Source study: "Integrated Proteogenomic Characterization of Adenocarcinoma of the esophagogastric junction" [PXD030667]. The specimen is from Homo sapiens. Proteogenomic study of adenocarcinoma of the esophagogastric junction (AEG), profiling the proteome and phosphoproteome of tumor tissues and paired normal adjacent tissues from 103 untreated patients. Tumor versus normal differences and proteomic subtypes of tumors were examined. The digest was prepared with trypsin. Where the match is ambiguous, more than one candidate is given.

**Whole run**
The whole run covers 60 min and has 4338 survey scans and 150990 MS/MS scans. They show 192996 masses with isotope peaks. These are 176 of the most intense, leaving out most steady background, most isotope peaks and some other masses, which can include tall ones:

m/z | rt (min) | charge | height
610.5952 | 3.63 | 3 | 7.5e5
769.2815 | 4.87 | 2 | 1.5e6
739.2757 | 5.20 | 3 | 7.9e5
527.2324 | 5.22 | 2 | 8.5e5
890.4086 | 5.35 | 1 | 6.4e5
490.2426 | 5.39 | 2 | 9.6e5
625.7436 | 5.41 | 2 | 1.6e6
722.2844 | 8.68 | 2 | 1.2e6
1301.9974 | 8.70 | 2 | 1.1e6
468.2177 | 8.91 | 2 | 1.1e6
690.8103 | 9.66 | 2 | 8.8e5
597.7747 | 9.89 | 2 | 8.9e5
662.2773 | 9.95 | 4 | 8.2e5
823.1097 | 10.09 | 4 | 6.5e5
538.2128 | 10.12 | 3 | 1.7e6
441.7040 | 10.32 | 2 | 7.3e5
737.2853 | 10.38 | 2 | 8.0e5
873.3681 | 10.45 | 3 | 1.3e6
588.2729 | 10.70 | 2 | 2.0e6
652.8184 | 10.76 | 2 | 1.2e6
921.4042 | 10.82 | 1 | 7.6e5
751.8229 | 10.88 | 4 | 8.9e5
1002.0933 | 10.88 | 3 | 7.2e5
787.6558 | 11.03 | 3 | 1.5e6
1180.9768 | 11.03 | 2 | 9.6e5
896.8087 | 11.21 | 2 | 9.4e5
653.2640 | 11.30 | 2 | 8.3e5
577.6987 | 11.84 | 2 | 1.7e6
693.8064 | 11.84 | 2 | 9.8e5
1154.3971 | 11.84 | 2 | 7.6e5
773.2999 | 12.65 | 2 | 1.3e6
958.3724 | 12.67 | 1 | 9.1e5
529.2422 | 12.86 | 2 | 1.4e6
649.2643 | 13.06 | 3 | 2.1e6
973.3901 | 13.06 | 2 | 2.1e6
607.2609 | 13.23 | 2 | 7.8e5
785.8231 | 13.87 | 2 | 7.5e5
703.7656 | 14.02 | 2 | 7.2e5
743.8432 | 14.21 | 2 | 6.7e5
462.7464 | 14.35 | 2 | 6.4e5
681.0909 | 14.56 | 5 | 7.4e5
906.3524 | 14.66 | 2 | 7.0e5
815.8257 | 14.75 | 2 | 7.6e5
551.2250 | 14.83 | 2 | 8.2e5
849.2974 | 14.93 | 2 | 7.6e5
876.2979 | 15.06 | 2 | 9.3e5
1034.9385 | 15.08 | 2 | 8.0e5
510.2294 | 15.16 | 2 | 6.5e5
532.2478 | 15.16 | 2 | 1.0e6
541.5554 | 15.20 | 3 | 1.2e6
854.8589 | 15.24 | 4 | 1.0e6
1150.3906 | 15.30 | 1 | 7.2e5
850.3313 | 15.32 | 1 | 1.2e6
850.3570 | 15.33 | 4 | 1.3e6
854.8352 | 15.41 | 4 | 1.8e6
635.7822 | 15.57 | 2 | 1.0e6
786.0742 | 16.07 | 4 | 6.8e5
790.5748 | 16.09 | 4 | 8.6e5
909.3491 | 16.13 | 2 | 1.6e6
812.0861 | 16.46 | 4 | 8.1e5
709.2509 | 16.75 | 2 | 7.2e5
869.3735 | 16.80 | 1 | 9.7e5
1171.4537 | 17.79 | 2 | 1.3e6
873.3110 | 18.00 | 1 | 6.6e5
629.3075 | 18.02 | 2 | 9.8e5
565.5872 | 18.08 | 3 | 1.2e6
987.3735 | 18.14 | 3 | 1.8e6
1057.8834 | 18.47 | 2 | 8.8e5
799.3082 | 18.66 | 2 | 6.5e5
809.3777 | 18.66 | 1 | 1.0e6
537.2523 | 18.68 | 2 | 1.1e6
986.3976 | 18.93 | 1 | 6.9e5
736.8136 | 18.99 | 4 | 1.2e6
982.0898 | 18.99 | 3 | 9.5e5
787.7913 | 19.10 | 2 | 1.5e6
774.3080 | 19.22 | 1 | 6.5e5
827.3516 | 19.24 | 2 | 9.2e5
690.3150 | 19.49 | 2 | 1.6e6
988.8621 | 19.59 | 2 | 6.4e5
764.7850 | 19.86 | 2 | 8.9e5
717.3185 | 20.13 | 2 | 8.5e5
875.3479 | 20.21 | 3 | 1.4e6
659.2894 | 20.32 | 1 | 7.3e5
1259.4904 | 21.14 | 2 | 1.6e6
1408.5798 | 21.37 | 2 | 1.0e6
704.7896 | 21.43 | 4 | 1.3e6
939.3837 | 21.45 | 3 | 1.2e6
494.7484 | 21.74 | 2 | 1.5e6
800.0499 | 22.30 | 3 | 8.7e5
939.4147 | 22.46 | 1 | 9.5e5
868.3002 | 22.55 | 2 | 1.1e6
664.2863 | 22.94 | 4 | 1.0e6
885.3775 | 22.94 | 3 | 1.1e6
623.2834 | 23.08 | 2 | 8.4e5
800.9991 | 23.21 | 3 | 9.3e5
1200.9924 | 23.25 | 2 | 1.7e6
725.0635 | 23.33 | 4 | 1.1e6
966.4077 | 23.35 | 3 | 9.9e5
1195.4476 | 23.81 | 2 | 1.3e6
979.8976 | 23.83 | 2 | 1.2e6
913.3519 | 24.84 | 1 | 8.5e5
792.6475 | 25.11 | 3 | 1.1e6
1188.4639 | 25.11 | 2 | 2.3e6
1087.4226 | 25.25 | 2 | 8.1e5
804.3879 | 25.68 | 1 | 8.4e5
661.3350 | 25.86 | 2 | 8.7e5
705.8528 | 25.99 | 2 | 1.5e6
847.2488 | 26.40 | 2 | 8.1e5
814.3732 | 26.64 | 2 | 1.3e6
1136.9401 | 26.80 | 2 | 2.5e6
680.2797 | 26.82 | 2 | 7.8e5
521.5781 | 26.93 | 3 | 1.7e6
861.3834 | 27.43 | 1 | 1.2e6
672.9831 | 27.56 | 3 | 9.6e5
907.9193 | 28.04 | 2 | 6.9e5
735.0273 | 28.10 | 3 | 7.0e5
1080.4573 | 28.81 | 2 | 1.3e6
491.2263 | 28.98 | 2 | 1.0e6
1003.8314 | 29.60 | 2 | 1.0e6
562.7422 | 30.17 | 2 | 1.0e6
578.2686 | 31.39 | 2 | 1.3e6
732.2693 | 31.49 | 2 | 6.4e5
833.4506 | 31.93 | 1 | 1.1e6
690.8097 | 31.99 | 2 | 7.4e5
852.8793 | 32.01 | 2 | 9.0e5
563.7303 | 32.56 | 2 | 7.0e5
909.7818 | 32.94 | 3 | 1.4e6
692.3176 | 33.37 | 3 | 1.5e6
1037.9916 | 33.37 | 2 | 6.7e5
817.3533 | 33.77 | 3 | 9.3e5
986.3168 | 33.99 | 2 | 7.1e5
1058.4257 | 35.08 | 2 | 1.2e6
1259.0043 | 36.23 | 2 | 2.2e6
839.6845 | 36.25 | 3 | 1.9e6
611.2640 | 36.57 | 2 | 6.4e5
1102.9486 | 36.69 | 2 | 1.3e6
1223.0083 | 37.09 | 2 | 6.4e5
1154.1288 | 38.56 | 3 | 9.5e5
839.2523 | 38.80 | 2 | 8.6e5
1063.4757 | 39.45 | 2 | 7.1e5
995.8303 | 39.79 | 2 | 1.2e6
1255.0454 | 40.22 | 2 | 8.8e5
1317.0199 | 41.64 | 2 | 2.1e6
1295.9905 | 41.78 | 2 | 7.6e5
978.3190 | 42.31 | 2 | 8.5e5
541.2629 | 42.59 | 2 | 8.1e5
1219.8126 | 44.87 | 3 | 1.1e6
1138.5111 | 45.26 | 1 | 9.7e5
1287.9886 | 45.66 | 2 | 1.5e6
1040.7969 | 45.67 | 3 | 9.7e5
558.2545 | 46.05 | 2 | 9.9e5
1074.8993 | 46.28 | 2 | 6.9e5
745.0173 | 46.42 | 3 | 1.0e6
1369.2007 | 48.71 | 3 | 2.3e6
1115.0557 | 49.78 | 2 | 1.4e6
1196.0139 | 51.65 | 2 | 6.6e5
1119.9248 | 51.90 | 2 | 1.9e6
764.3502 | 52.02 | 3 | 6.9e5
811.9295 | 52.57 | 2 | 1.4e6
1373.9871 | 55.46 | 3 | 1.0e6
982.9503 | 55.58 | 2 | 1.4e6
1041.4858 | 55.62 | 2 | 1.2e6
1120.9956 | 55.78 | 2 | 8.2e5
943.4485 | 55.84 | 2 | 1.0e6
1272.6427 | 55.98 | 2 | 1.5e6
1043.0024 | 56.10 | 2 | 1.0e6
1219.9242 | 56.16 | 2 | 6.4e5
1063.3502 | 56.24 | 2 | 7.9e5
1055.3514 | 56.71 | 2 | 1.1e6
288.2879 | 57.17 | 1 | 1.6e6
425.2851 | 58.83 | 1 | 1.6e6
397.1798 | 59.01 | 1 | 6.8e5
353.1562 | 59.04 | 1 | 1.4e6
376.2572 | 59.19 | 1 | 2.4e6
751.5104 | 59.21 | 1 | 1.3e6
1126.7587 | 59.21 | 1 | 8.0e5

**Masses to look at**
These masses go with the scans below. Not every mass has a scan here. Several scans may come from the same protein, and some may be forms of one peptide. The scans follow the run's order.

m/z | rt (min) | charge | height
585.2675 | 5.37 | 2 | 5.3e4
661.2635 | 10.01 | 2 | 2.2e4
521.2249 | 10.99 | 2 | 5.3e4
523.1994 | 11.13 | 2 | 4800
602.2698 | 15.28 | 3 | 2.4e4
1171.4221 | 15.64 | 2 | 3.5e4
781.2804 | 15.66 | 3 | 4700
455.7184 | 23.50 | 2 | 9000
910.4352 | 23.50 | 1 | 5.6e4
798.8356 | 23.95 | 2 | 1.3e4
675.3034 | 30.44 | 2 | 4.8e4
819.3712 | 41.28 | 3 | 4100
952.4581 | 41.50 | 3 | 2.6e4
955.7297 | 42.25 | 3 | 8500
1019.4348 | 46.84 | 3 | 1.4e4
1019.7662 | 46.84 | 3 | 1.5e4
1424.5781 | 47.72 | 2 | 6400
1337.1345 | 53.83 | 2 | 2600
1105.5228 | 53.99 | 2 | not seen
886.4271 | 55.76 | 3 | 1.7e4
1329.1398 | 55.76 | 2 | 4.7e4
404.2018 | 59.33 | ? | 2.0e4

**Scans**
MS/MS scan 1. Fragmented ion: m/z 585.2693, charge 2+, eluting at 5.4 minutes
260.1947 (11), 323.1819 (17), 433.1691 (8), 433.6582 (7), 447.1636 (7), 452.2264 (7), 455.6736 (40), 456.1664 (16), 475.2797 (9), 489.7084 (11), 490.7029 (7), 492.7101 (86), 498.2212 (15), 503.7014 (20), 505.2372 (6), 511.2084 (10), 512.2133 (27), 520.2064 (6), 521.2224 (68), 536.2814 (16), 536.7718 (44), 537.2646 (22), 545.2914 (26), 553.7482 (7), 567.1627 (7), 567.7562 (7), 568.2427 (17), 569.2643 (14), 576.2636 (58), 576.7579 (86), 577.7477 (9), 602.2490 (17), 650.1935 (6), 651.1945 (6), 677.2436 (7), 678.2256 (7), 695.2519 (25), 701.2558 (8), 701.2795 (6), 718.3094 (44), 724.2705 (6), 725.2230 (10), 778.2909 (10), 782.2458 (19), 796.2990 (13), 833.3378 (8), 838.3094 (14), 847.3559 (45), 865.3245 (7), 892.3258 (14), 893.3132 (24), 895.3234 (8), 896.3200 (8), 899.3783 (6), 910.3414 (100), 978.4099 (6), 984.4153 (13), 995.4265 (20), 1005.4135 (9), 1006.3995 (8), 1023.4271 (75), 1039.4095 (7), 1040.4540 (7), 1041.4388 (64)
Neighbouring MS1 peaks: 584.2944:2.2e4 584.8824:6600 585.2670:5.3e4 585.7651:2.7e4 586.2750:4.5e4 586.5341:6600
Proposed peptides:
* KGHEY(+79.97)TNIK 0.99
Source protein: Tyrosine-protein phosphatase non-receptor type 11 (PTPN11, Q06124)
Marked peaks: 260.1947 [y2], 323.1819 [b3], 447.1636 [b7-NH3 2+], 452.2264 [b4], 455.6736 [b7 2+], 475.2797 [y4], 492.7101 [y7 2+], 503.7014 [b8-NH3 2+], 512.2133 [b8 2+], 521.2224 [y8 2+], 536.2814 [prec-H3PO4 2+], 576.2636 [prec-H2O 2+], 576.7579 [prec-NH3 2+], 677.2436 [b5-H2O], 678.2256 [b5-NH3], 695.2519 [b5], 701.2795 [y5-NH3], 718.3094 [y5], 778.2909 [b6-H2O], 796.2990 [b6], 847.3559 [y6], 892.3258 [b7-H2O], 893.3132 [b7-NH3], 910.3414 [b7], 984.4153 [y7], 995.4265 [a8], 1005.4135 [b8-H2O], 1006.3995 [b8-NH3], 1023.4271 [b8], 1041.4388 [y8]

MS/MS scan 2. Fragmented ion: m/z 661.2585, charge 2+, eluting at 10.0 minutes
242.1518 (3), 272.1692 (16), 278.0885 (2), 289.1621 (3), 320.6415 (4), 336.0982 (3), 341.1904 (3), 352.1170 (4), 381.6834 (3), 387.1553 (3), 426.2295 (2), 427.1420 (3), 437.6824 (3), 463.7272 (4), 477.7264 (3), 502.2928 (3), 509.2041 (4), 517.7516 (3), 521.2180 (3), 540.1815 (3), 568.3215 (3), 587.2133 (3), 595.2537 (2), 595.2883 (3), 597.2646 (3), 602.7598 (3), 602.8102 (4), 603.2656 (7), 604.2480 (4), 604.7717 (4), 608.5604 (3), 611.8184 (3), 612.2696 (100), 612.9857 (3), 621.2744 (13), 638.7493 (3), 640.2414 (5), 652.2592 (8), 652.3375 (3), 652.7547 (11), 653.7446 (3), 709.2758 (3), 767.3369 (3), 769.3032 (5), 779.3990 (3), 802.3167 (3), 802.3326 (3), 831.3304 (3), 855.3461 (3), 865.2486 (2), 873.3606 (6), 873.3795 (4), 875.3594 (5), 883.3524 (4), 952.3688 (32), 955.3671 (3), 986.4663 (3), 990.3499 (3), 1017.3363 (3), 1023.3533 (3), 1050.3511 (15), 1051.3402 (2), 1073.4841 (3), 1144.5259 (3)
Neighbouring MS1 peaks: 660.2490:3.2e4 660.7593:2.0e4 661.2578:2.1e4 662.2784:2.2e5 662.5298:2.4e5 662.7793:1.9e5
Proposed peptides:
* (-17.03)-QGEEEGRNS(+79.97)PR 0.99
Source protein: Nuclear body protein SP140 (SP140, Q13342)
Marked peaks: 272.1692 [y2], 341.1904 [y3-H3PO4], 427.1420 [b4], 612.2696 [prec-H3PO4 2+], 769.3032 [b7], 855.3461 [a8], 883.3524 [b8], 952.3688 [b9-H3PO4], 1050.3511 [b9]

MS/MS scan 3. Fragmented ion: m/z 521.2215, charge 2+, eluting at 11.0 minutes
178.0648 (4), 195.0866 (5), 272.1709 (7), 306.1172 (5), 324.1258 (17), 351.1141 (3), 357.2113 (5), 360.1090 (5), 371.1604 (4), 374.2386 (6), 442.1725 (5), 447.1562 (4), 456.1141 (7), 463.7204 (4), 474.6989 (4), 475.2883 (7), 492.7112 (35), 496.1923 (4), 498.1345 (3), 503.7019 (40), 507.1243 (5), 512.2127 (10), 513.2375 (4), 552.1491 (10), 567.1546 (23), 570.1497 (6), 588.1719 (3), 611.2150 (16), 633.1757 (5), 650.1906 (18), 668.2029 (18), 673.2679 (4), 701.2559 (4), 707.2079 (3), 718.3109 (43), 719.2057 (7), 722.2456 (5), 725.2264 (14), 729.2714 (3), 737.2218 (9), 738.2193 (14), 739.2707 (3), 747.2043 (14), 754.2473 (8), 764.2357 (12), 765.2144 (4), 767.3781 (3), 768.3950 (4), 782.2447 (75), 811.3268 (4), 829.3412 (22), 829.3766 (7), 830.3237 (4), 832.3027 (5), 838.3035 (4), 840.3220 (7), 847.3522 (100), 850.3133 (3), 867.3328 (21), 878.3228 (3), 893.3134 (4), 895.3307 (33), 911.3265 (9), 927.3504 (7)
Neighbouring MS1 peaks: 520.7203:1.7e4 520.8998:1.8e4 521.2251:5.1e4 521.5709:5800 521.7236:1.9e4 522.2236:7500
Against scan 1, the neutral mass is about 128.10 Da lighter. Shared peaks include scan 1's y4, y5, y6 and y7 2+. Shifted by that mass: that scan's b3 to 195.0866 (b2 here), b4 to 324.1258 (b3 here), b5 to 567.1546 (b4 here), b6 to 668.2029 (b5 here), b7 to 782.2447 (b6 here).
Proposed peptides:
* GHEY(+79.97)TNIK 0.99
Source protein: Tyrosine-protein phosphatase non-receptor type 11 (PTPN11, Q06124)
Marked peaks: 195.0866 [b2], 306.1172 [b3-H2O], 324.1258 [b3], 357.2113 [y3-NH3], 374.2386 [y3], 475.2883 [y4], 492.7112 [y7 2+], 512.2127 [prec-H2O 2+], 567.1546 [b4], 650.1906 [b5-H2O], 668.2029 [b5], 718.3109 [y5], 754.2473 [a6], 764.2357 [b6-H2O], 765.2144 [b6-NH3], 782.2447 [b6], 829.3412 [y6-H2O], 830.3237 [y6-NH3], 847.3522 [y6], 867.3328 [a7], 895.3307 [b7]

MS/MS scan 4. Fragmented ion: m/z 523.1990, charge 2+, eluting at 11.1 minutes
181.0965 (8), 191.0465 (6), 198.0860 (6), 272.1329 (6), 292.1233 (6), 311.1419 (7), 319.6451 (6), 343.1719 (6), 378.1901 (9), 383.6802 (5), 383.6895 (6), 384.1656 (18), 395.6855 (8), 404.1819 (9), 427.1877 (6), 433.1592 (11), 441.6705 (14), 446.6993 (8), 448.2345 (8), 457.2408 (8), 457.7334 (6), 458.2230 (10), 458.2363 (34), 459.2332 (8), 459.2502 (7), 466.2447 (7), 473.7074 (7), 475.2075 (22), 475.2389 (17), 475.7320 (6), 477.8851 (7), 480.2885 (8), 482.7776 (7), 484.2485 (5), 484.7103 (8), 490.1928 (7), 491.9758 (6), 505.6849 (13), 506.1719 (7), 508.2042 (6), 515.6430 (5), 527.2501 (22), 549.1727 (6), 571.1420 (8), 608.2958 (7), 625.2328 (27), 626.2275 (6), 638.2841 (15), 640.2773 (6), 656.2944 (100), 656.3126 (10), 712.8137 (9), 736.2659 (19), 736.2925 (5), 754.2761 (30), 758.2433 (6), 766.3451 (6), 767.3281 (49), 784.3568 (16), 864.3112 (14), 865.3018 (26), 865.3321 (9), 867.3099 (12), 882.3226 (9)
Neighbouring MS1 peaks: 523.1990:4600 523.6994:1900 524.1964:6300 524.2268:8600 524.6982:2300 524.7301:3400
Proposed peptides:
* YQES(+79.97)PEGR 0.99
Source protein: Nuclear body protein SP140 (SP140, Q13342)
Marked peaks: 343.1719 [y3-H2O], 433.1592 [y7-NH3 2+], 441.6705 [y7 2+], 458.2363 [y4], 490.1928 [b4-H3PO4], 571.1420 [b4-NH3], 625.2328 [y5], 656.2944 [y6-H3PO4], 736.2659 [y6-H2O], 754.2761 [y6], 784.3568 [y7-H3PO4], 865.3018 [y7-NH3]

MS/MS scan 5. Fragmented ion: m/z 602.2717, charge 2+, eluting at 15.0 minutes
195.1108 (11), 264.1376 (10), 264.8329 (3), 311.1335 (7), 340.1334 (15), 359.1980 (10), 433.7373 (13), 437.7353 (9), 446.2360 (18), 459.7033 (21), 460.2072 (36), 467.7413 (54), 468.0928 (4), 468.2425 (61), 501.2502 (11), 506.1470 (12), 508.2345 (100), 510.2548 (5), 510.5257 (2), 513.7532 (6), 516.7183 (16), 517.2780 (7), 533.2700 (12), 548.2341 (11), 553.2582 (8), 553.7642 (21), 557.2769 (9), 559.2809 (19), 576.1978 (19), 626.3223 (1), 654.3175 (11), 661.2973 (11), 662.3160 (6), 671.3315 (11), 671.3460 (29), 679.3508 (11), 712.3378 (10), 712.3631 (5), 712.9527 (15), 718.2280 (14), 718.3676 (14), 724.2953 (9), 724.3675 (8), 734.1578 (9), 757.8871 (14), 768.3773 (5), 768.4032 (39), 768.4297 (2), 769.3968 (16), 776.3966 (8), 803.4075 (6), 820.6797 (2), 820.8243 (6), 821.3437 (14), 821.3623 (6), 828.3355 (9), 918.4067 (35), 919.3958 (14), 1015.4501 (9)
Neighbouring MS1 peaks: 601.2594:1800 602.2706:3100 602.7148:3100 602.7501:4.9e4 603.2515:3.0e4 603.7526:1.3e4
Proposed peptides:
* TSPPPPT(+79.97)SPSR 0.65
* TSPPPPTS(+79.97)PSR 0.35
The doubt is over which residue is modified.
Source protein: E1A-binding protein p400 (EP400, Q96L91) (or a close relative)
Marked peaks for the first candidate: 359.1980 [y3], 446.2360 [y4], 459.7033 [y8 2+], 508.2345 [y9 2+], 559.2809 [b6-H2O], 626.3223 [y6-H3PO4], 724.2953 [y6], 821.3623 [y7], 918.4067 [y8], 1015.4501 [y9]

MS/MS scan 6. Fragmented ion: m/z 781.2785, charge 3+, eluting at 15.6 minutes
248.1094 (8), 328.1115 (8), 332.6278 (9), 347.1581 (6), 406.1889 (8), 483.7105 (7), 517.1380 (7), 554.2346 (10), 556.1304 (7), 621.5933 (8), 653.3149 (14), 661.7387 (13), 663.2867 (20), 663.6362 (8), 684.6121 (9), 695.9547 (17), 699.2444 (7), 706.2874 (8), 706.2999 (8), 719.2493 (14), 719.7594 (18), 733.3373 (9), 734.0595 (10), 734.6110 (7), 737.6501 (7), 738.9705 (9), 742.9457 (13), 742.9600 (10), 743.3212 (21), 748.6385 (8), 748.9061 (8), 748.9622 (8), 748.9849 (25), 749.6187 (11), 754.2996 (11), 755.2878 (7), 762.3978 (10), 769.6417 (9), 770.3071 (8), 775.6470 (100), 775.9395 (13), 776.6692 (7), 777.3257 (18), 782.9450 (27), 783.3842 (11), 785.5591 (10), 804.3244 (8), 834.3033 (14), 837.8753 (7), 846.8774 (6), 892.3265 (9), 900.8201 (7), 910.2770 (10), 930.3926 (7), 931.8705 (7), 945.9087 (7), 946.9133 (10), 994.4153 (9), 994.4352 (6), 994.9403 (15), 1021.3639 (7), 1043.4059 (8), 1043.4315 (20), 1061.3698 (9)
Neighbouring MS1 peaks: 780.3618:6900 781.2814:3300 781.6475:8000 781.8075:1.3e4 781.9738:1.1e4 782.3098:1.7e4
Proposed peptides:
* PKPDGEDTS(+79.97)GEEDADDC(+57.02)PGDR 0.50
* PKPDGEDT(+79.97)SGEEDADDC(+57.02)PGDR 0.30
* another sequence or form 0.20
The doubt is over which residue is modified.
Source protein: E1A-binding protein p400 (EP400, Q96L91), if the peptide is right
Marked peaks for the first candidate: 483.7105 [b10-H3PO4 2+], 661.7387 [b12 2+], 719.2493 [b13 2+], 748.6385 [prec-H3PO4 3+], 834.3033 [y7], 900.8201 [b17-H3PO4 2+]

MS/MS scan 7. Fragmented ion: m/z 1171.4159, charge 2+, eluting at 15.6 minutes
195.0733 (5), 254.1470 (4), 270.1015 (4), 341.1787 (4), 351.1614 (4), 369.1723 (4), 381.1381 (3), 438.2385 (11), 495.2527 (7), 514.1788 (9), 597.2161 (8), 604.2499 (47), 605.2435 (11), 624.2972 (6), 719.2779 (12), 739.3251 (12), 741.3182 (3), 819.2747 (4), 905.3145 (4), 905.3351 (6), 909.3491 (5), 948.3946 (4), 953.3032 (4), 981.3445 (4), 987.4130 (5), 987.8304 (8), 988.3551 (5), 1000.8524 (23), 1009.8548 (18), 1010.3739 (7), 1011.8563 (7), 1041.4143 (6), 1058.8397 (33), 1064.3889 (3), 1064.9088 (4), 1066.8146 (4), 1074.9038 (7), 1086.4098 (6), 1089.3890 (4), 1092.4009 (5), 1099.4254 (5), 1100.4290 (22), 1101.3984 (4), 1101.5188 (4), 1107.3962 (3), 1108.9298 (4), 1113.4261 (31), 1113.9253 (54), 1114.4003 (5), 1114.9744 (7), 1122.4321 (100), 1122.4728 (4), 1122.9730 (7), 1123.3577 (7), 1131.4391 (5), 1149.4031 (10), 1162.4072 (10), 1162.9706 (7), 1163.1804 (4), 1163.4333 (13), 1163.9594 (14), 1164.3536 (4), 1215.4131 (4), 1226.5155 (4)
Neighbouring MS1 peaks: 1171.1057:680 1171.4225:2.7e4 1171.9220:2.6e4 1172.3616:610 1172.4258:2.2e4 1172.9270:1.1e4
Proposed peptides:
* PKPDGEDTS(+79.97)GEEDADDC(+57.02)PGDR 0.50
* PKPDGEDT(+79.97)SGEEDADDC(+57.02)PGDR 0.50
The doubt is over which residue is modified.
Source protein: E1A-binding protein p400 (EP400, Q96L91)
Marked peaks for the first candidate: 341.1787 [int(KPD)], 438.2385 [b4], 495.2527 [b5], 514.1788 [int(PDGED)], 597.2161 [b11 2+], 604.2499 [y5], 624.2972 [b6], 719.2779 [y6], 739.3251 [b7], 905.3351 [y8], 1009.8548 [y19-H3PO4 2+], 1058.8397 [y19 2+], 1064.3889 [b10], 1114.4003 [y20-NH3 2+], 1122.4321 [prec-H3PO4 2+], 1149.4031 [y10], 1162.4072 [prec-H2O 2+]

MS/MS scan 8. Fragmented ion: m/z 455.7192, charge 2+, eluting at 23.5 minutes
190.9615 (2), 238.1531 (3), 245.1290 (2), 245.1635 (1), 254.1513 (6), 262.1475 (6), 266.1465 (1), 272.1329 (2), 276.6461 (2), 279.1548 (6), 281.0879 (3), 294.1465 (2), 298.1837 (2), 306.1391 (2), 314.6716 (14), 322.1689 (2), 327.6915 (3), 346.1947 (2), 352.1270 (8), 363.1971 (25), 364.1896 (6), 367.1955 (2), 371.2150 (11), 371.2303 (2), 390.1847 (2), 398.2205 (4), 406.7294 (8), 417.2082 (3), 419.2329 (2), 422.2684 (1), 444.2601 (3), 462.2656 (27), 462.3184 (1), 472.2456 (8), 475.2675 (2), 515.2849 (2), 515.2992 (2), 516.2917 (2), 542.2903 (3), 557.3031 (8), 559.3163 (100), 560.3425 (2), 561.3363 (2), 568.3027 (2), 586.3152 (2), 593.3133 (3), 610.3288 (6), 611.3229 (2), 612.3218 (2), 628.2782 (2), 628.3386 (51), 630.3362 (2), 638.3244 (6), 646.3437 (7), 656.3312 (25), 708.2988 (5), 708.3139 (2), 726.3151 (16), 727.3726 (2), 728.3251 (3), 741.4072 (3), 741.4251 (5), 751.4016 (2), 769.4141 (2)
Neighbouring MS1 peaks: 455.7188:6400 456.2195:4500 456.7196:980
Proposed peptides:
* ALS(+79.97)PVTSR 0.98
Source protein: E1A-binding protein p400 (EP400, Q96L91)
Marked peaks: 254.1513 [b3-H3PO4], 262.1475 [y2], 281.0879 [int(LS(+79.97))], 314.6716 [y6-H3PO4 2+], 352.1270 [b3], 363.1971 [y3], 371.2150 [y7-H3PO4 2+], 406.7294 [prec-H3PO4 2+], 444.2601 [y4-H2O], 462.2656 [y4], 542.2903 [y5-NH3], 559.3163 [y5], 628.3386 [y6-H3PO4], 726.3151 [y6], 741.4251 [y7-H3PO4]

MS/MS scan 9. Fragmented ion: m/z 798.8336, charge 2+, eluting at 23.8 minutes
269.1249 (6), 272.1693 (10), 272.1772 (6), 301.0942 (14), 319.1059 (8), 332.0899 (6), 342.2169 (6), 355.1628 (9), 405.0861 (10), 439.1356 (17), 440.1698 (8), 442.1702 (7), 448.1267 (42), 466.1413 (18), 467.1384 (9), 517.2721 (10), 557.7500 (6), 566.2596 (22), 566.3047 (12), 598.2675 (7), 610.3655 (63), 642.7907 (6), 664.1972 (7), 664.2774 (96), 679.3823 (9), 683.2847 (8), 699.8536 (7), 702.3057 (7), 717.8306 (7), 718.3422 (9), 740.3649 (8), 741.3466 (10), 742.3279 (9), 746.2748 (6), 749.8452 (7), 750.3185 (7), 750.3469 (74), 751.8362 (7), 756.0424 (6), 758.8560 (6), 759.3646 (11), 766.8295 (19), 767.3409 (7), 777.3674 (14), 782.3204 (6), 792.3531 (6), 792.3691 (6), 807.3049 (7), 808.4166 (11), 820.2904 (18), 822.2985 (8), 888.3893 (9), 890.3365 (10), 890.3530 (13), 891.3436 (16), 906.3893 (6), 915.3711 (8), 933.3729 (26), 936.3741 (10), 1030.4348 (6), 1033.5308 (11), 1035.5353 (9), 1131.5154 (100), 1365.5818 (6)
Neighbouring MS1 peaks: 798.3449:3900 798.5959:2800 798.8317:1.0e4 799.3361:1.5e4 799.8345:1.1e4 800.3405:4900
Proposed peptides:
* AC(+57.02)SM(+15.99)PQELPQS(+79.97)PR 0.99
Source protein: Ubiquitin carboxyl-terminal hydrolase MINDY-1 (MINDY1, Q8N5J2)
Marked peaks: 272.1693 [y2], 301.0942 [b3-H2O], 319.1059 [b3], 448.1267 [b4-H2O], 466.1413 [b4], 517.2721 [y9-H3PO4 2+], 557.7500 [y9-NH3 2+], 566.2596 [y9 2+], 566.3047 [y5-H3PO4], 664.2774 [y5], 679.3823 [y6-H3PO4], 683.2847 [y11 2+], 749.8452 [prec-H3PO4 2+], 766.8295 [prec-CH4SO 2+], 777.3674 [y6], 808.4166 [y7-H3PO4], 820.2904 [b7], 888.3893 [y7-H2O], 915.3711 [b8-H2O], 933.3729 [b8], 1030.4348 [b9], 1033.5308 [y9-H3PO4], 1131.5154 [y9], 1365.5818 [y11]

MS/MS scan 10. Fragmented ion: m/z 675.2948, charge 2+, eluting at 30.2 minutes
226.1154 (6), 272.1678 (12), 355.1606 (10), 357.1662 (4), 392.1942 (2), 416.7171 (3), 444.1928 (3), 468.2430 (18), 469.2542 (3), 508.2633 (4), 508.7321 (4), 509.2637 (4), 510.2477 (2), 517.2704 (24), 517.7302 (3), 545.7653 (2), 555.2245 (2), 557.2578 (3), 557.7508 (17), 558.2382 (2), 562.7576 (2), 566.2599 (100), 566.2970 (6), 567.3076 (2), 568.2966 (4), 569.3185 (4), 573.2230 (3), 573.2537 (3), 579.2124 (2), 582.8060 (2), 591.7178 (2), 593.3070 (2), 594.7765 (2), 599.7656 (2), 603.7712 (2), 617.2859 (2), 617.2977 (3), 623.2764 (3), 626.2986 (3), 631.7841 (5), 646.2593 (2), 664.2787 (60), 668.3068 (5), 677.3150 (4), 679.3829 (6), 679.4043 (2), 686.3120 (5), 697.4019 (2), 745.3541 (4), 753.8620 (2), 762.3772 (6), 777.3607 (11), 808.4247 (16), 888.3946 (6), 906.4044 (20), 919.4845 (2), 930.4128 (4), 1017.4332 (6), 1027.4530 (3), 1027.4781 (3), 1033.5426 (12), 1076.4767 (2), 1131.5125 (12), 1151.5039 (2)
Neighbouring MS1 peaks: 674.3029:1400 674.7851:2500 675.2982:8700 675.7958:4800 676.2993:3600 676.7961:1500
Against scan 9, the neutral mass is about 247.08 Da lighter. The peaks in common include scan 9's y2, y5, y6, y9 and y9 2+. Moved by the same mass: that scan's b7 to 573.2230 (b5 here), b8 to 686.3120 (b6 here).
Proposed peptides:
* SMPQELPQS(+79.97)PR 0.99
Source protein: Ubiquitin carboxyl-terminal hydrolase MINDY-1 (MINDY1, Q8N5J2)
Marked peaks: 226.1154 [int(PQ)], 272.1678 [y2], 355.1606 [int(PQE)], 444.1928 [b4], 468.2430 [int(PQEL)], 469.2542 [y4-H3PO4], 508.7321 [y8-H2O 2+], 517.2704 [y9-H3PO4 2+], 517.7302 [y8 2+], 555.2245 [b5-H2O], 557.2578 [y9-H2O 2+], 557.7508 [y9-NH3 2+], 566.2599 [y9 2+], 566.2970 [y5-H3PO4], 573.2230 [b5], 623.2764 [y10-NH3 2+], 626.2986 [prec-H3PO4 2+], 631.7841 [y10 2+], 646.2593 [y5-H2O], 664.2787 [y5], 668.3068 [b6-H2O], 679.3829 [y6-H3PO4], 686.3120 [b6], 777.3607 [y6], 808.4247 [y7-H3PO4], 888.3946 [y7-H2O], 906.4044 [y7], 1017.4332 [y8-NH3], 1033.5426 [y9-H3PO4], 1131.5125 [y9]

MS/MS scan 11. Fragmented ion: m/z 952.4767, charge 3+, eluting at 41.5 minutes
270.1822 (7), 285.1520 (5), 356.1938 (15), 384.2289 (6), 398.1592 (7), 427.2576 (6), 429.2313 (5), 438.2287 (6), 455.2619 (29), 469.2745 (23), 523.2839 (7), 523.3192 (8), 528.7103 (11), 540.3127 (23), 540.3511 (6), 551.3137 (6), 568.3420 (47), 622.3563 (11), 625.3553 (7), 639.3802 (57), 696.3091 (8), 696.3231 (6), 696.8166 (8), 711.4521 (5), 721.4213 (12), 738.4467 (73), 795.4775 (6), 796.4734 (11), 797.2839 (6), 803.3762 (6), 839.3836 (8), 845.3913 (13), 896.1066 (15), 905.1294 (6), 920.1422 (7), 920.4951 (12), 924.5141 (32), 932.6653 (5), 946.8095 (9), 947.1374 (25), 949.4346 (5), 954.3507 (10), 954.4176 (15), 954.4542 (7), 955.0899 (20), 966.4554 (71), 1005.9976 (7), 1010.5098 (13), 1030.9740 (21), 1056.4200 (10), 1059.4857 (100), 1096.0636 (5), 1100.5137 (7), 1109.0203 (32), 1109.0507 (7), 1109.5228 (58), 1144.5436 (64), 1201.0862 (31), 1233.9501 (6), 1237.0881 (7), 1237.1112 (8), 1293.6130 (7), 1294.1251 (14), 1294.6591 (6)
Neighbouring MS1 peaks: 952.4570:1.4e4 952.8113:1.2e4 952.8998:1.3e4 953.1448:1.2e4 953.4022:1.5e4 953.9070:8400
Proposed peptides:
* VAVNALAVGEPGTASKPAS(+79.97)PIGGPTQEEK 0.85
* VAVNALAVGEPGTAS(+79.97)KPASPIGGPTQEEK 0.05
The doubt is over which residue is modified.
Source protein: E1A-binding protein p400 (EP400, Q96L91)
Marked peaks for the first candidate: 270.1822 [b3], 285.1520 [int(AVN)], 356.1938 [int(AVNA)], 384.2289 [b4], 438.2287 [b5-NH3], 455.2619 [b5], 523.2839 [int(PIGGPT)], 540.3511 [a6], 551.3137 [b6-NH3], 568.3420 [b6], 622.3563 [b7-NH3], 639.3802 [b7], 721.4213 [b8-NH3], 738.4467 [b8], 795.4775 [b9], 803.3762 [y15 2+], 845.3913 [y8], 924.5141 [b10], 946.8095 [prec-NH3 3+], 947.1374 [prec-NH3 3+ iso1], 966.4554 [y19 2+], 1005.9976 [b21 2+], 1010.5098 [y21-H3PO4 2+], 1030.9740 [y20 2+], 1059.4857 [y21 2+], 1100.5137 [y22-NH3 2+], 1109.0203 [y22 2+], 1109.5228 [y22 2+ iso1], 1144.5436 [y23 2+], 1201.0862 [y24 2+], 1293.6130 [y26 2+], 1294.1251 [y26 2+ iso1]

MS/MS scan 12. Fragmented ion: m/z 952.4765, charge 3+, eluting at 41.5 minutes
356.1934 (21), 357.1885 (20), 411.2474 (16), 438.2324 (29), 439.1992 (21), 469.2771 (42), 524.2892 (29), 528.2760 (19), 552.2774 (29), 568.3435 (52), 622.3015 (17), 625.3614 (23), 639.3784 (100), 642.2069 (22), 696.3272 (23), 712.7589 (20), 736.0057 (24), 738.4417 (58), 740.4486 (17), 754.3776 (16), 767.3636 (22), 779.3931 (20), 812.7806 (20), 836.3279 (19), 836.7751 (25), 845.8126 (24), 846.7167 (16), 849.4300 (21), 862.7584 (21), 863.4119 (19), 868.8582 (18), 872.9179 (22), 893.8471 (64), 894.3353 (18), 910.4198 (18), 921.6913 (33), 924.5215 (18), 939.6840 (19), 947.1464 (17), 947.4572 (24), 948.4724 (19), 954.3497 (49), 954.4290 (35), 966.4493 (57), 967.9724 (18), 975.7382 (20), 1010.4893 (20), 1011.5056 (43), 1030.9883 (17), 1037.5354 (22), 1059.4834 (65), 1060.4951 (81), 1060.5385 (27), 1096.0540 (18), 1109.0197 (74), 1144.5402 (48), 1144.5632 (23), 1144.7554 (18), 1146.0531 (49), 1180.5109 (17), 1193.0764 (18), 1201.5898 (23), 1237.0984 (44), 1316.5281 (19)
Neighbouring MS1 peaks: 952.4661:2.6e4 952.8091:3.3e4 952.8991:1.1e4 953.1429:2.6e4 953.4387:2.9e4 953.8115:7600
Same precursor as scan 11 and at about the same time. The peaks in common include that scan's b7, b8, b10, y19 2+, y20 2+, y21 2+, y22 2+ and y23 2+.
Proposed peptides:
* VAVNALAVGEPGTASKPAS(+79.97)PIGGPTQEEK 0.65
* VAVNALAVGEPGTASKPASPIGGPT(+79.97)QEEK 0.15
* VAVNALAVGEPGTAS(+79.97)KPASPIGGPTQEEK 0.05
The doubt is over which residue is modified.
Source protein: E1A-binding protein p400 (EP400, Q96L91)
Marked peaks for the first candidate: 356.1934 [int(AVNA)], 438.2324 [b5-NH3], 528.2760 [y10 2+], 568.3435 [b6], 639.3784 [b7], 738.4417 [b8], 754.3776 [y15-H3PO4 2+], 924.5215 [b10], 966.4493 [y19 2+], 1010.4893 [y21-H3PO4 2+], 1030.9883 [y20 2+], 1037.5354 [y10-H2O], 1059.4834 [y21 2+], 1109.0197 [y22 2+], 1144.5402 [y23 2+]

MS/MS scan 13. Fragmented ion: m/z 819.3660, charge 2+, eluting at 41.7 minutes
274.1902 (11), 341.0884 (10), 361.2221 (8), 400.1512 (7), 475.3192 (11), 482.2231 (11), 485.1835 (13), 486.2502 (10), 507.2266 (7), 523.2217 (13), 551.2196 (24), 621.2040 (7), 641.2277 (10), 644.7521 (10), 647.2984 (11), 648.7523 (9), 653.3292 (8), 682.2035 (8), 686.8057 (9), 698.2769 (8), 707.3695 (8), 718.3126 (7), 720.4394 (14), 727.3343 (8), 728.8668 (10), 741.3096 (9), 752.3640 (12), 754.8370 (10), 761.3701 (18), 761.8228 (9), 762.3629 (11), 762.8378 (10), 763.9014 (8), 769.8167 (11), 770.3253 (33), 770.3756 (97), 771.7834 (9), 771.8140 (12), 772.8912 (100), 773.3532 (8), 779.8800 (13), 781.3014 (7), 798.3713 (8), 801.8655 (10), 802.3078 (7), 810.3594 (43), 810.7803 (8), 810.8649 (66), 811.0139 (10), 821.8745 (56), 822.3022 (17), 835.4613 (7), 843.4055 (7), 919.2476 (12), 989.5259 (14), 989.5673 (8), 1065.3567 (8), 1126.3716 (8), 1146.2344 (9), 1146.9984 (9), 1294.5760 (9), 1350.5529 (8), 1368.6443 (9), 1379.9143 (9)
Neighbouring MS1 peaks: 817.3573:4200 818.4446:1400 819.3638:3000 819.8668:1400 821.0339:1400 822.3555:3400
Proposed peptides:
* ESQS(+79.97)HPGDFVLSVR 0.98
Source protein: Tyrosine-protein phosphatase non-receptor type 11 (PTPN11, Q06124)
Marked peaks: 274.1902 [y2], 361.2221 [y3], 551.2196 [b5-H3PO4], 647.2984 [y11 2+], 720.4394 [y6], 754.8370 [y13 2+], 770.3756 [prec-H3PO4 2+], 810.3594 [prec-H2O 2+], 810.8649 [prec-NH3 2+], 835.4613 [y7], 989.5259 [y9], 1065.3567 [b9]

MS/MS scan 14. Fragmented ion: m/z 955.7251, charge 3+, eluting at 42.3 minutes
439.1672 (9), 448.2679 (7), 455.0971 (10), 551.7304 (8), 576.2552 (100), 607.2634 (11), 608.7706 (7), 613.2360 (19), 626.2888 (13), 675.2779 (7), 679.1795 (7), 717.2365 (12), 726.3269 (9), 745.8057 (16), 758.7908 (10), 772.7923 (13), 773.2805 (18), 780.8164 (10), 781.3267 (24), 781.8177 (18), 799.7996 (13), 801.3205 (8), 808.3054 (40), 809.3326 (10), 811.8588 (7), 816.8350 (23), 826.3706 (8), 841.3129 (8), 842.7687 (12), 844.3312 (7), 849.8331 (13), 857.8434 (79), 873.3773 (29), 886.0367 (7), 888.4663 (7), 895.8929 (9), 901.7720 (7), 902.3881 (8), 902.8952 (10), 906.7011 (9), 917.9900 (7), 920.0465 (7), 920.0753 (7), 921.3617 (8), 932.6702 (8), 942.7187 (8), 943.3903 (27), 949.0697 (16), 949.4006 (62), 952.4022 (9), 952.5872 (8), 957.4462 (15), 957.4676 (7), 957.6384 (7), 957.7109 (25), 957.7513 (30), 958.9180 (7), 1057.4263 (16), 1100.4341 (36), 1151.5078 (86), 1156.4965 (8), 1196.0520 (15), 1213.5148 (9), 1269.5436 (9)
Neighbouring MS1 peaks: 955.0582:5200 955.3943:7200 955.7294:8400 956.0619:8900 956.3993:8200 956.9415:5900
Proposed peptides:
* QENSNAC(+57.02)HEMDDIAVPQEALSSS(+79.97)PR 0.75
* QENSNAC(+57.02)HEMDDIAVPQEALS(+79.97)SSPR 0.05
* QENSNAC(+57.02)HEMDDIAVPQEALSS(+79.97)SPR 0.05
The doubt is over which residue is modified.
Source protein: Nuclear body protein SP140 (SP140, Q13342)
Marked peaks for the first candidate: 439.1672 [y3], 576.2552 [y10 2+], 613.2360 [y5], 726.3269 [y6], 772.7923 [b13 2+], 799.7996 [b14-NH3 2+], 808.3054 [b14 2+], 857.8434 [b15 2+], 1151.5078 [y10]

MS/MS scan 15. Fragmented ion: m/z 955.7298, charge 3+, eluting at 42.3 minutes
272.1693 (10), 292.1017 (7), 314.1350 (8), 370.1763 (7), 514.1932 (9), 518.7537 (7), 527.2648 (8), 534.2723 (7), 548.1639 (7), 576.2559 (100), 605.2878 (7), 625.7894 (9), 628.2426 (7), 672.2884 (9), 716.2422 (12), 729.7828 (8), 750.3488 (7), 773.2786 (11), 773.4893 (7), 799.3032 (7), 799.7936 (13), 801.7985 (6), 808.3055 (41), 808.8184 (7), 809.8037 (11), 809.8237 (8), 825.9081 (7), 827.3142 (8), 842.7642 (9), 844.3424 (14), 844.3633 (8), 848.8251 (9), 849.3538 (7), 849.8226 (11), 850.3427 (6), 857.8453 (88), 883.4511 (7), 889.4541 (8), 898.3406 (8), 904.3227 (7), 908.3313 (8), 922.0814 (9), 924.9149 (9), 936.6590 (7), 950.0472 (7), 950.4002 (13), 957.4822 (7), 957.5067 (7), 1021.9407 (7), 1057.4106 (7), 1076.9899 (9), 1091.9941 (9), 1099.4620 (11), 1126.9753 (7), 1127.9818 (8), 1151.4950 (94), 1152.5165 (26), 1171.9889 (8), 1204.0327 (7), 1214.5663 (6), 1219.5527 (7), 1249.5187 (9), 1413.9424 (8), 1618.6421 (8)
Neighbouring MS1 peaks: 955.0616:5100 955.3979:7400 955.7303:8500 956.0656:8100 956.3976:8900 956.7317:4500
Proposed peptides:
* QENSNAC(+57.02)HEMDDIAVPQEALSSS(+79.97)PR 0.35
* QENSNAC(+57.02)HEMDDIAVPQEALS(+79.97)SSPR 0.15
* QENSNAC(+57.02)HEMDDIAVPQEALSS(+79.97)SPR 0.10
* another sequence or form 0.40
The doubt is over which residue is modified.
Source protein: Nuclear body protein SP140 (SP140, Q13342), if the peptide is right
Marked peaks for the first candidate: 272.1693 [y2], 527.2648 [y10-H3PO4 2+], 576.2559 [y10 2+], 625.7894 [y11 2+], 716.2422 [b12 2+], 799.3032 [b14-H2O 2+], 799.7936 [b14-NH3 2+], 808.3055 [b14 2+], 848.8251 [b15-H2O 2+], 857.8453 [b15 2+], 950.0472 [prec-NH3 3+], 1126.9753 [b20 2+], 1151.4950 [y10]

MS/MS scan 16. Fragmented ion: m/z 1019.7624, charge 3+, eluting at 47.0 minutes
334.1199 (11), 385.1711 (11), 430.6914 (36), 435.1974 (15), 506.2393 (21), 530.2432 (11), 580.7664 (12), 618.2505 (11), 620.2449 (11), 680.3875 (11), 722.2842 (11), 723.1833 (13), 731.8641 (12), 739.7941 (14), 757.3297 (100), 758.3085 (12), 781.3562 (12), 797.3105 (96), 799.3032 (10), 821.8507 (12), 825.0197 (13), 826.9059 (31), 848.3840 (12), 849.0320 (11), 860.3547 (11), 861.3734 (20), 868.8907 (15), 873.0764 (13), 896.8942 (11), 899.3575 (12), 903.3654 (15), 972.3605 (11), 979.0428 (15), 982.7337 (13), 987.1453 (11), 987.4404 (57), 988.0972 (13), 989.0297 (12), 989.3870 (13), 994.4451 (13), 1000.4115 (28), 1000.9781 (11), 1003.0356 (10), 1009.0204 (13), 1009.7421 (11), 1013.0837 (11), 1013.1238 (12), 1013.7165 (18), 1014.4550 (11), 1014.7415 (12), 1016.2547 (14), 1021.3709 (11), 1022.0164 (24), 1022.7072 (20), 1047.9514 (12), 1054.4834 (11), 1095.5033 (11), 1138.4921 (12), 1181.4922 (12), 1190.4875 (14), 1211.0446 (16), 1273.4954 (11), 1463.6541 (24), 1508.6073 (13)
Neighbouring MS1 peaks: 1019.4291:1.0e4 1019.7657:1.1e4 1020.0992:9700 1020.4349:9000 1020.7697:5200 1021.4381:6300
Proposed peptides:
* YSLADQTSGDQSPLPPC(+57.02)T(+79.97)PTPPC(+57.02)AEMR via the M+1 peak 0.30
* YSLADQTSGDQSPLPPC(+57.02)TPT(+79.97)PPC(+57.02)AEMR via the M+1 peak 0.25
* another sequence or form 0.45
The doubt is over which residue is modified.
Source protein: Tyrosine-protein phosphatase non-receptor type 11 (PTPN11, Q06124), if the peptide is right
Marked peaks for the first candidate: 430.6914 [y7 2+], 435.1974 [y3], 506.2393 [y4], 620.2449 [y10 2+], 797.3105 [y13 2+], 848.3840 [b8-H2O], 896.8942 [y16-H3PO4 2+], 1181.4922 [y21-NH3 2+], 1463.6541 [b14]

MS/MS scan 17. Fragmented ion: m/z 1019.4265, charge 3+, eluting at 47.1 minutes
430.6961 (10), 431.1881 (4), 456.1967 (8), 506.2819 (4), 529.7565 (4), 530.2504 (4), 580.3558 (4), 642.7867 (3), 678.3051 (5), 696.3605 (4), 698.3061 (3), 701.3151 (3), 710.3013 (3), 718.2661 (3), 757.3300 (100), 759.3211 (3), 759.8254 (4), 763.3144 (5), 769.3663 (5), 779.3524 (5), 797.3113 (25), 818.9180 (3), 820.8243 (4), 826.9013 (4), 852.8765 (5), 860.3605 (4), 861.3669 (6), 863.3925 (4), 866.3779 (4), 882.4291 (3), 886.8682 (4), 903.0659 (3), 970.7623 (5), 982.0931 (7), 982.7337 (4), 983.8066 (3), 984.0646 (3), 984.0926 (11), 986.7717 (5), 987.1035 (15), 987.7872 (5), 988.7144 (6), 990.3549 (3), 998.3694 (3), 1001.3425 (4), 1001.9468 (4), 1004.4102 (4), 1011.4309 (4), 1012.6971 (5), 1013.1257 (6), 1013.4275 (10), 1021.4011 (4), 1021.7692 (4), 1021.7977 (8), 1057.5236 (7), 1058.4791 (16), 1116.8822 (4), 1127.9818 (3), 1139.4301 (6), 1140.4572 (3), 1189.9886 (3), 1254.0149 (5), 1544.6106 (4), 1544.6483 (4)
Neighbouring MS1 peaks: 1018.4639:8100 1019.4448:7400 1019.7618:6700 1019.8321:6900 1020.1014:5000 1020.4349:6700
Proposed peptides:
* YSLADQTSGDQSPLPPC(+57.02)T(+79.97)PTPPC(+57.02)AEMR 0.50
* YSLADQTSGDQS(+79.97)PLPPC(+57.02)TPTPPC(+57.02)AEMR 0.40
The doubt is over which residue is modified.
Source protein: Tyrosine-protein phosphatase non-receptor type 11 (PTPN11, Q06124)
Marked peaks for the first candidate: 430.6961 [y7 2+], 678.3051 [b6], 763.3144 [y6], 779.3524 [b7], 797.3113 [y13 2+], 860.3605 [y7], 866.3779 [b8], 986.7717 [prec-H3PO4 3+], 987.1035 [prec-H3PO4 3+ iso1], 1013.4275 [prec-H2O 3+], 1021.4011 [b10-NH3], 1058.4791 [y9], 1189.9886 [y21 2+], 1254.0149 [y22 2+]

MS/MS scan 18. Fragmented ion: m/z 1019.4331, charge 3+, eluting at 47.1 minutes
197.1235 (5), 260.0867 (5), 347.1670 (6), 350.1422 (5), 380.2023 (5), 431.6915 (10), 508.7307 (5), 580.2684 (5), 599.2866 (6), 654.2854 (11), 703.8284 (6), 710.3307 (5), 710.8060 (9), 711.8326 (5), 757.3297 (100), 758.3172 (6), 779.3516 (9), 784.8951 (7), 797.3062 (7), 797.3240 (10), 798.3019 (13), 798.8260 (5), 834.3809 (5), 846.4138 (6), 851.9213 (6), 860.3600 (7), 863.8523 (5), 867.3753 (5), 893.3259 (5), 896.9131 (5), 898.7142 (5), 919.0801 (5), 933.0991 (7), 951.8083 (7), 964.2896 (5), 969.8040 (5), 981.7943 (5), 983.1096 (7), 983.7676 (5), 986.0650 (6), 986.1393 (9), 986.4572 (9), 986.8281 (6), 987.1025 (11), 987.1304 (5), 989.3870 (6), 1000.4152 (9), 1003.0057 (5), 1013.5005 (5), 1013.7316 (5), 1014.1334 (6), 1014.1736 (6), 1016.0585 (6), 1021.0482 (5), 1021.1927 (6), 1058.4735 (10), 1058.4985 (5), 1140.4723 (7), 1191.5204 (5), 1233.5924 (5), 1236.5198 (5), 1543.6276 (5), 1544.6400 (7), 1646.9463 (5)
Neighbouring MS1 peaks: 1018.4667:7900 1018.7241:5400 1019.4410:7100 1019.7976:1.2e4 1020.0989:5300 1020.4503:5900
Proposed peptides:
* YSLADQTSGDQS(+79.97)PLPPC(+57.02)TPTPPC(+57.02)AEMR 0.55
* another sequence or form 0.45
Source protein: Tyrosine-protein phosphatase non-receptor type 11 (PTPN11, Q06124), if the peptide is right
Marked peaks: 260.0867 [int(SGD)], 580.2684 [y10 2+], 654.2854 [int(PPC(+57.02)TPT)], 757.3297 [y13 2+], 779.3516 [b7], 860.3600 [y7], 896.9131 [y16-H3PO4 2+], 1058.4735 [y9], 1543.6276 [b14], 1544.6400 [b14 iso1]

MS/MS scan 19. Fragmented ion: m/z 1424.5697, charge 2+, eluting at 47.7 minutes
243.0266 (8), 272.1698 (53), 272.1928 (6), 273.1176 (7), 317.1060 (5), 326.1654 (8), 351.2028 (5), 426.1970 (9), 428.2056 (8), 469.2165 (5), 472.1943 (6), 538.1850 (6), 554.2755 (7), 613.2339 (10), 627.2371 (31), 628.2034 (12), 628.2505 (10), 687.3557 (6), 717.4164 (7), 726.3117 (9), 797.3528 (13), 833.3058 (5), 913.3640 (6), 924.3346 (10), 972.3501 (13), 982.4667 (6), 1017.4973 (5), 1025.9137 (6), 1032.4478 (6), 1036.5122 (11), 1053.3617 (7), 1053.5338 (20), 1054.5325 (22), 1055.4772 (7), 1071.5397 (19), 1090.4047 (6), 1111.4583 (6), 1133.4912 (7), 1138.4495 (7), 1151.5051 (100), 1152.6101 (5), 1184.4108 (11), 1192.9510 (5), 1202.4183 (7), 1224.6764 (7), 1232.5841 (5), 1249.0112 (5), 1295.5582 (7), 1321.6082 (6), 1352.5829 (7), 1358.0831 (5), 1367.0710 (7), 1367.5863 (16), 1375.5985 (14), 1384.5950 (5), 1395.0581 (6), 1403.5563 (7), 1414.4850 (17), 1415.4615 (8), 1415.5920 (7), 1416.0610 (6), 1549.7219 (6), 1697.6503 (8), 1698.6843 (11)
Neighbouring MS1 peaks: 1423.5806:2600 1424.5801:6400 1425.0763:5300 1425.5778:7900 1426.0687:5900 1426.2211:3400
Proposed peptides:
* (-17.03)-QENSNAC(+57.02)HEMDDIAVPQEALSSS(+79.97)PR 0.90
Source protein: Nuclear body protein SP140 (SP140, Q13342)
Marked peaks: 272.1698 [y2], 273.1176 [int(SNA)], 426.1970 [int(PQEA)], 538.1850 [b5-H2O], 613.2339 [y5], 627.2371 [b6], 726.3117 [y6], 797.3528 [y7], 924.3346 [b8], 982.4667 [y18-H3PO4 2+], 1053.3617 [b9], 1053.5338 [y10-H3PO4], 1054.5325 [y10-H3PO4 iso1], 1111.4583 [y19 2+], 1133.4912 [y10-H2O], 1138.4495 [y20-NH3 2+], 1151.5051 [y10], 1152.6101 [y11-H3PO4], 1184.4108 [b10], 1232.5841 [y11-H2O], 1295.5582 [y23-H2O 2+], 1321.6082 [y12], 1375.5985 [prec-H3PO4 2+], 1414.4850 [b12], 1415.5920 [prec-H2O 2+], 1416.0610 [prec-NH3 2+], 1549.7219 [y14], 1697.6503 [b15]

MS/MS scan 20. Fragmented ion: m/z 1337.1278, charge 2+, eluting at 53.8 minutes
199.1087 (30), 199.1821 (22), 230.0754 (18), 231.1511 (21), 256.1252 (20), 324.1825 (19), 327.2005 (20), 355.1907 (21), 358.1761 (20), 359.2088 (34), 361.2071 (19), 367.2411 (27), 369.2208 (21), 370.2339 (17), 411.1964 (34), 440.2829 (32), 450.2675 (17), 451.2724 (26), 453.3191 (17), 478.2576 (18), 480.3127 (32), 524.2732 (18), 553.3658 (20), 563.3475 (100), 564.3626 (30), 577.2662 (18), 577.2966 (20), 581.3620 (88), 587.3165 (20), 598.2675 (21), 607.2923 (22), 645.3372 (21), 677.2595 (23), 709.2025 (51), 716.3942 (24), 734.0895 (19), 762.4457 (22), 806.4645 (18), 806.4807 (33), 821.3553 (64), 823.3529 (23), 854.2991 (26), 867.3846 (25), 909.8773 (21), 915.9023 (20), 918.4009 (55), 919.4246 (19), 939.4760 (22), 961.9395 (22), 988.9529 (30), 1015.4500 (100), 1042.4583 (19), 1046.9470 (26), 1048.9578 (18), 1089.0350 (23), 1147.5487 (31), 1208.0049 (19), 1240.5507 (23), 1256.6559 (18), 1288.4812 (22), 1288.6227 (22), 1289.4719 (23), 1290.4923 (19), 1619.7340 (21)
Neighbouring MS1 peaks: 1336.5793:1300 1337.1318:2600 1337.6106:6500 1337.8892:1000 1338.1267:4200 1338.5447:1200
Proposed peptides:
* TPGVLLPGAGGAAGFGM(+15.99)TSPPPPTS(+79.97)PSR 0.75
* TPGVLLPGAGGAAGFGM(+15.99)TSPPPPT(+79.97)SPSR 0.05
* TPGVLLPGAGGAAGFGM(+15.99)TSPPPPTSPS(+79.97)R 0.05
The doubt is over which residue is modified.
Source protein: E1A-binding protein p400 (EP400, Q96L91) (or a close relative)
Marked peaks for the first candidate: 199.1087 [b2], 256.1252 [b3], 327.2005 [a4], 355.1907 [b4], 359.2088 [y3], 411.1964 [int(PGAGGA)], 450.2675 [b5-H2O], 480.3127 [int(PGVLL)], 553.3658 [a6], 563.3475 [b6-H2O], 581.3620 [b6], 806.4807 [b9], 821.3553 [y7], 918.4009 [y8], 1015.4500 [y9], 1046.9470 [y22 2+]

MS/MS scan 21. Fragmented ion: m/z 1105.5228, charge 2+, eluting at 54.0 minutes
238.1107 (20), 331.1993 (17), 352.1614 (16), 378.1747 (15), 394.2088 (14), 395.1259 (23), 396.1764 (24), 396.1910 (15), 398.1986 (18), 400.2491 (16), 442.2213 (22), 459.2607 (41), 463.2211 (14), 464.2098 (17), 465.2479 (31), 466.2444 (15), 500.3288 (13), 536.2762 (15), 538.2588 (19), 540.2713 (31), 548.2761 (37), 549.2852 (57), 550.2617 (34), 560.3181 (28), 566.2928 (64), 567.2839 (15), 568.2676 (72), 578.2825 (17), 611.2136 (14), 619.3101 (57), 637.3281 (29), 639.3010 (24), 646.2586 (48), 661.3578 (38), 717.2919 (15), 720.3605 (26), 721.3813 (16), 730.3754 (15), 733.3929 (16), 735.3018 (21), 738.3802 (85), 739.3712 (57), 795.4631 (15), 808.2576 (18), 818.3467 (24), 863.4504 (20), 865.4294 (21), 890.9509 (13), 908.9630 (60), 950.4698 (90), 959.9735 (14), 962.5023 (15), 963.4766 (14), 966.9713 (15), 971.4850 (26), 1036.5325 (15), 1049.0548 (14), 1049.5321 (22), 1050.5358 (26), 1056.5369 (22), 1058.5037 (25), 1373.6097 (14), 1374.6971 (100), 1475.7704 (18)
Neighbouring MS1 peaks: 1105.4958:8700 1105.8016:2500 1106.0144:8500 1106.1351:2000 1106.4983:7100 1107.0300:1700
Proposed peptides:
* AVGS(+79.97)PATATPDLVSMATTQGVR 0.95
Source protein: E1A-binding protein p400 (EP400, Q96L91)
Marked peaks: 394.2088 [b5-H3PO4], 395.1259 [b4], 459.2607 [y4], 465.2479 [b6-H3PO4], 560.3181 [y5], 566.2928 [b7-H3PO4], 637.3281 [b8-H3PO4], 646.2586 [b7-H2O], 661.3578 [y6], 717.2919 [b8-H2O], 735.3018 [b8], 738.3802 [y14 2+], 818.3467 [b9-H2O], 863.4504 [y8], 950.4698 [y9], 971.4850 [y20-H3PO4 2+], 1049.5321 [y10], 1050.5358 [y10 iso1], 1056.5369 [prec-H3PO4 2+], 1374.6971 [y13], 1475.7704 [y14]

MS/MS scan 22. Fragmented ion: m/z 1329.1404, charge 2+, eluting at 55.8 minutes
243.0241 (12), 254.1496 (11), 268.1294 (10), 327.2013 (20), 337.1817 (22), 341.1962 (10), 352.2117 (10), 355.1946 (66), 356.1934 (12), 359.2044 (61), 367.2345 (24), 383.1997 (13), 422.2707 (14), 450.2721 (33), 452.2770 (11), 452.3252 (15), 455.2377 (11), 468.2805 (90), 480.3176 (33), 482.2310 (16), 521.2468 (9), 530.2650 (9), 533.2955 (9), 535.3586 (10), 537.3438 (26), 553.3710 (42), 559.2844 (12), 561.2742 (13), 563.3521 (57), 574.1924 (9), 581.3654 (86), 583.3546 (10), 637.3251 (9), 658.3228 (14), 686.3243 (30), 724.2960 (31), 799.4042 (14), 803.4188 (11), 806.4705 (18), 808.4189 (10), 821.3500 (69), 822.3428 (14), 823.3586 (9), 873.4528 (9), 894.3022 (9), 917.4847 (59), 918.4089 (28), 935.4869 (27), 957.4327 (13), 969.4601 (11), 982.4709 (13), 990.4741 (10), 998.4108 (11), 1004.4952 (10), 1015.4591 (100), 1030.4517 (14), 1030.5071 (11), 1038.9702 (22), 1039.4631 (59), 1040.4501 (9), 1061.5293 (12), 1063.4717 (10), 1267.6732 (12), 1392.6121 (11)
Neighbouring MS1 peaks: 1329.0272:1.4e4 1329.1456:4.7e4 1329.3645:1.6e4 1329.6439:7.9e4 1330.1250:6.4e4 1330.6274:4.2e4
Proposed peptides:
* TPGVLLPGAGGAAGFGMTSPPPPTS(+79.97)PSR 0.85
* another sequence or form 0.15
Source protein: E1A-binding protein p400 (EP400, Q96L91) (or a close relative)
Marked peaks: 254.1496 [int(PGV)], 327.2013 [a4], 337.1817 [b4-H2O], 341.1962 [y3-H2O], 355.1946 [b4], 359.2044 [y3], 367.2345 [int(PGVL)], 450.2721 [b5-H2O], 468.2805 [b5], 480.3176 [int(PGVLL)], 553.3710 [a6], 563.3521 [b6-H2O], 581.3654 [b6], 724.2960 [y6], 806.4705 [b9], 821.3500 [y7], 917.4847 [y9-H3PO4], 918.4089 [y8], 1015.4591 [y9], 1030.4517 [y22-NH3 2+], 1038.9702 [y22 2+]

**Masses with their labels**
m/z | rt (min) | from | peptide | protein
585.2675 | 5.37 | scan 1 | KGHEY(+79.97)TNIK | PTPN11
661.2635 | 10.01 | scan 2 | (-17.03)-QGEEEGRNS(+79.97)PR | SP140
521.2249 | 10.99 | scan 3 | GHEY(+79.97)TNIK | PTPN11
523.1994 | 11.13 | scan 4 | YQES(+79.97)PEGR | SP140
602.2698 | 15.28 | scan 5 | TSPPPPT(+79.97)SPSR (site uncertain) | EP400 (or a close relative)
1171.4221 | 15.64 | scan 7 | PKPDGEDTS(+79.97)GEEDADDC(+57.02)PGDR (site uncertain) | EP400
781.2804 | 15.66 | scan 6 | PKPDGEDTS(+79.97)GEEDADDC(+57.02)PGDR (only a guess) | EP400, if the peptide is right
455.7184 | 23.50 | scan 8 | ALS(+79.97)PVTSR | EP400
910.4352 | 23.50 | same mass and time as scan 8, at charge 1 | ALS(+79.97)PVTSR | EP400
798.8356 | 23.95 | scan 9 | AC(+57.02)SM(+15.99)PQELPQS(+79.97)PR | MINDY1
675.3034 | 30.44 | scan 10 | SMPQELPQS(+79.97)PR | MINDY1
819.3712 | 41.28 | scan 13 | ESQS(+79.97)HPGDFVLSVR | PTPN11
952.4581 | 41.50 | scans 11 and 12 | VAVNALAVGEPGTASKPAS(+79.97)PIGGPTQEEK (site uncertain) | EP400
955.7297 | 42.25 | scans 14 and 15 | QENSNAC(+57.02)HEMDDIAVPQEALSSS(+79.97)PR (site uncertain) | SP140
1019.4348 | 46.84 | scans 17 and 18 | YSLADQTSGDQS(+79.97)PLPPC(+57.02)TPTPPC(+57.02)AEMR (uncertain) | PTPN11, if the peptide is right
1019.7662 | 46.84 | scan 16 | YSLADQTSGDQSPLPPC(+57.02)T(+79.97)PTPPC(+57.02)AEMR via the M+1 peak (only a guess) | PTPN11, if the peptide is right
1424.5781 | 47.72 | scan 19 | (-17.03)-QENSNAC(+57.02)HEMDDIAVPQEALSSS(+79.97)PR | SP140
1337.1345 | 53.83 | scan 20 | TPGVLLPGAGGAAGFGM(+15.99)TSPPPPTS(+79.97)PSR (site uncertain) | EP400 (or a close relative)
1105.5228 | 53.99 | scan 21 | AVGS(+79.97)PATATPDLVSMATTQGVR | EP400
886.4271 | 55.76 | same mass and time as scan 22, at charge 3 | TPGVLLPGAGGAAGFGMTSPPPPTS(+79.97)PSR | EP400 (or a close relative)
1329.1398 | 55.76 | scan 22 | TPGVLLPGAGGAAGFGMTSPPPPTS(+79.97)PSR | EP400 (or a close relative)
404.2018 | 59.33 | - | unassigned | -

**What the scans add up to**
- Scans 1, 3, 13 and 17: 4 peptides of Tyrosine-protein phosphatase non-receptor type 11 (PTPN11, Q06124). These scans cover residues 139-152 and 538-573 of its 593 residues. Scans 16 and 18 may belong here too.
- Scans 2, 4, 14 and 19: 3 peptides of Nuclear body protein SP140 (SP140, Q13342). These scans cover residues 163-187, 269-279 and 288-295 of its 867 residues. Scan 15 may belong here too.
- Scans 5, 7, 8, 11, 12, 20, 21 and 22: 6 peptides of E1A-binding protein p400 (EP400, Q96L91). These scans cover residues 297-324, 734-741, 1003-1023, 1714-1742 and 2683-2704 of its 3159 residues. 2 of the peptides could also come from a close relative. Scan 6 may belong here too.
- Scans 9 and 10: 2 peptides of Ubiquitin carboxyl-terminal hydrolase MINDY-1 (MINDY1, Q8N5J2). These scans cover residues 93-105 of its 469 residues.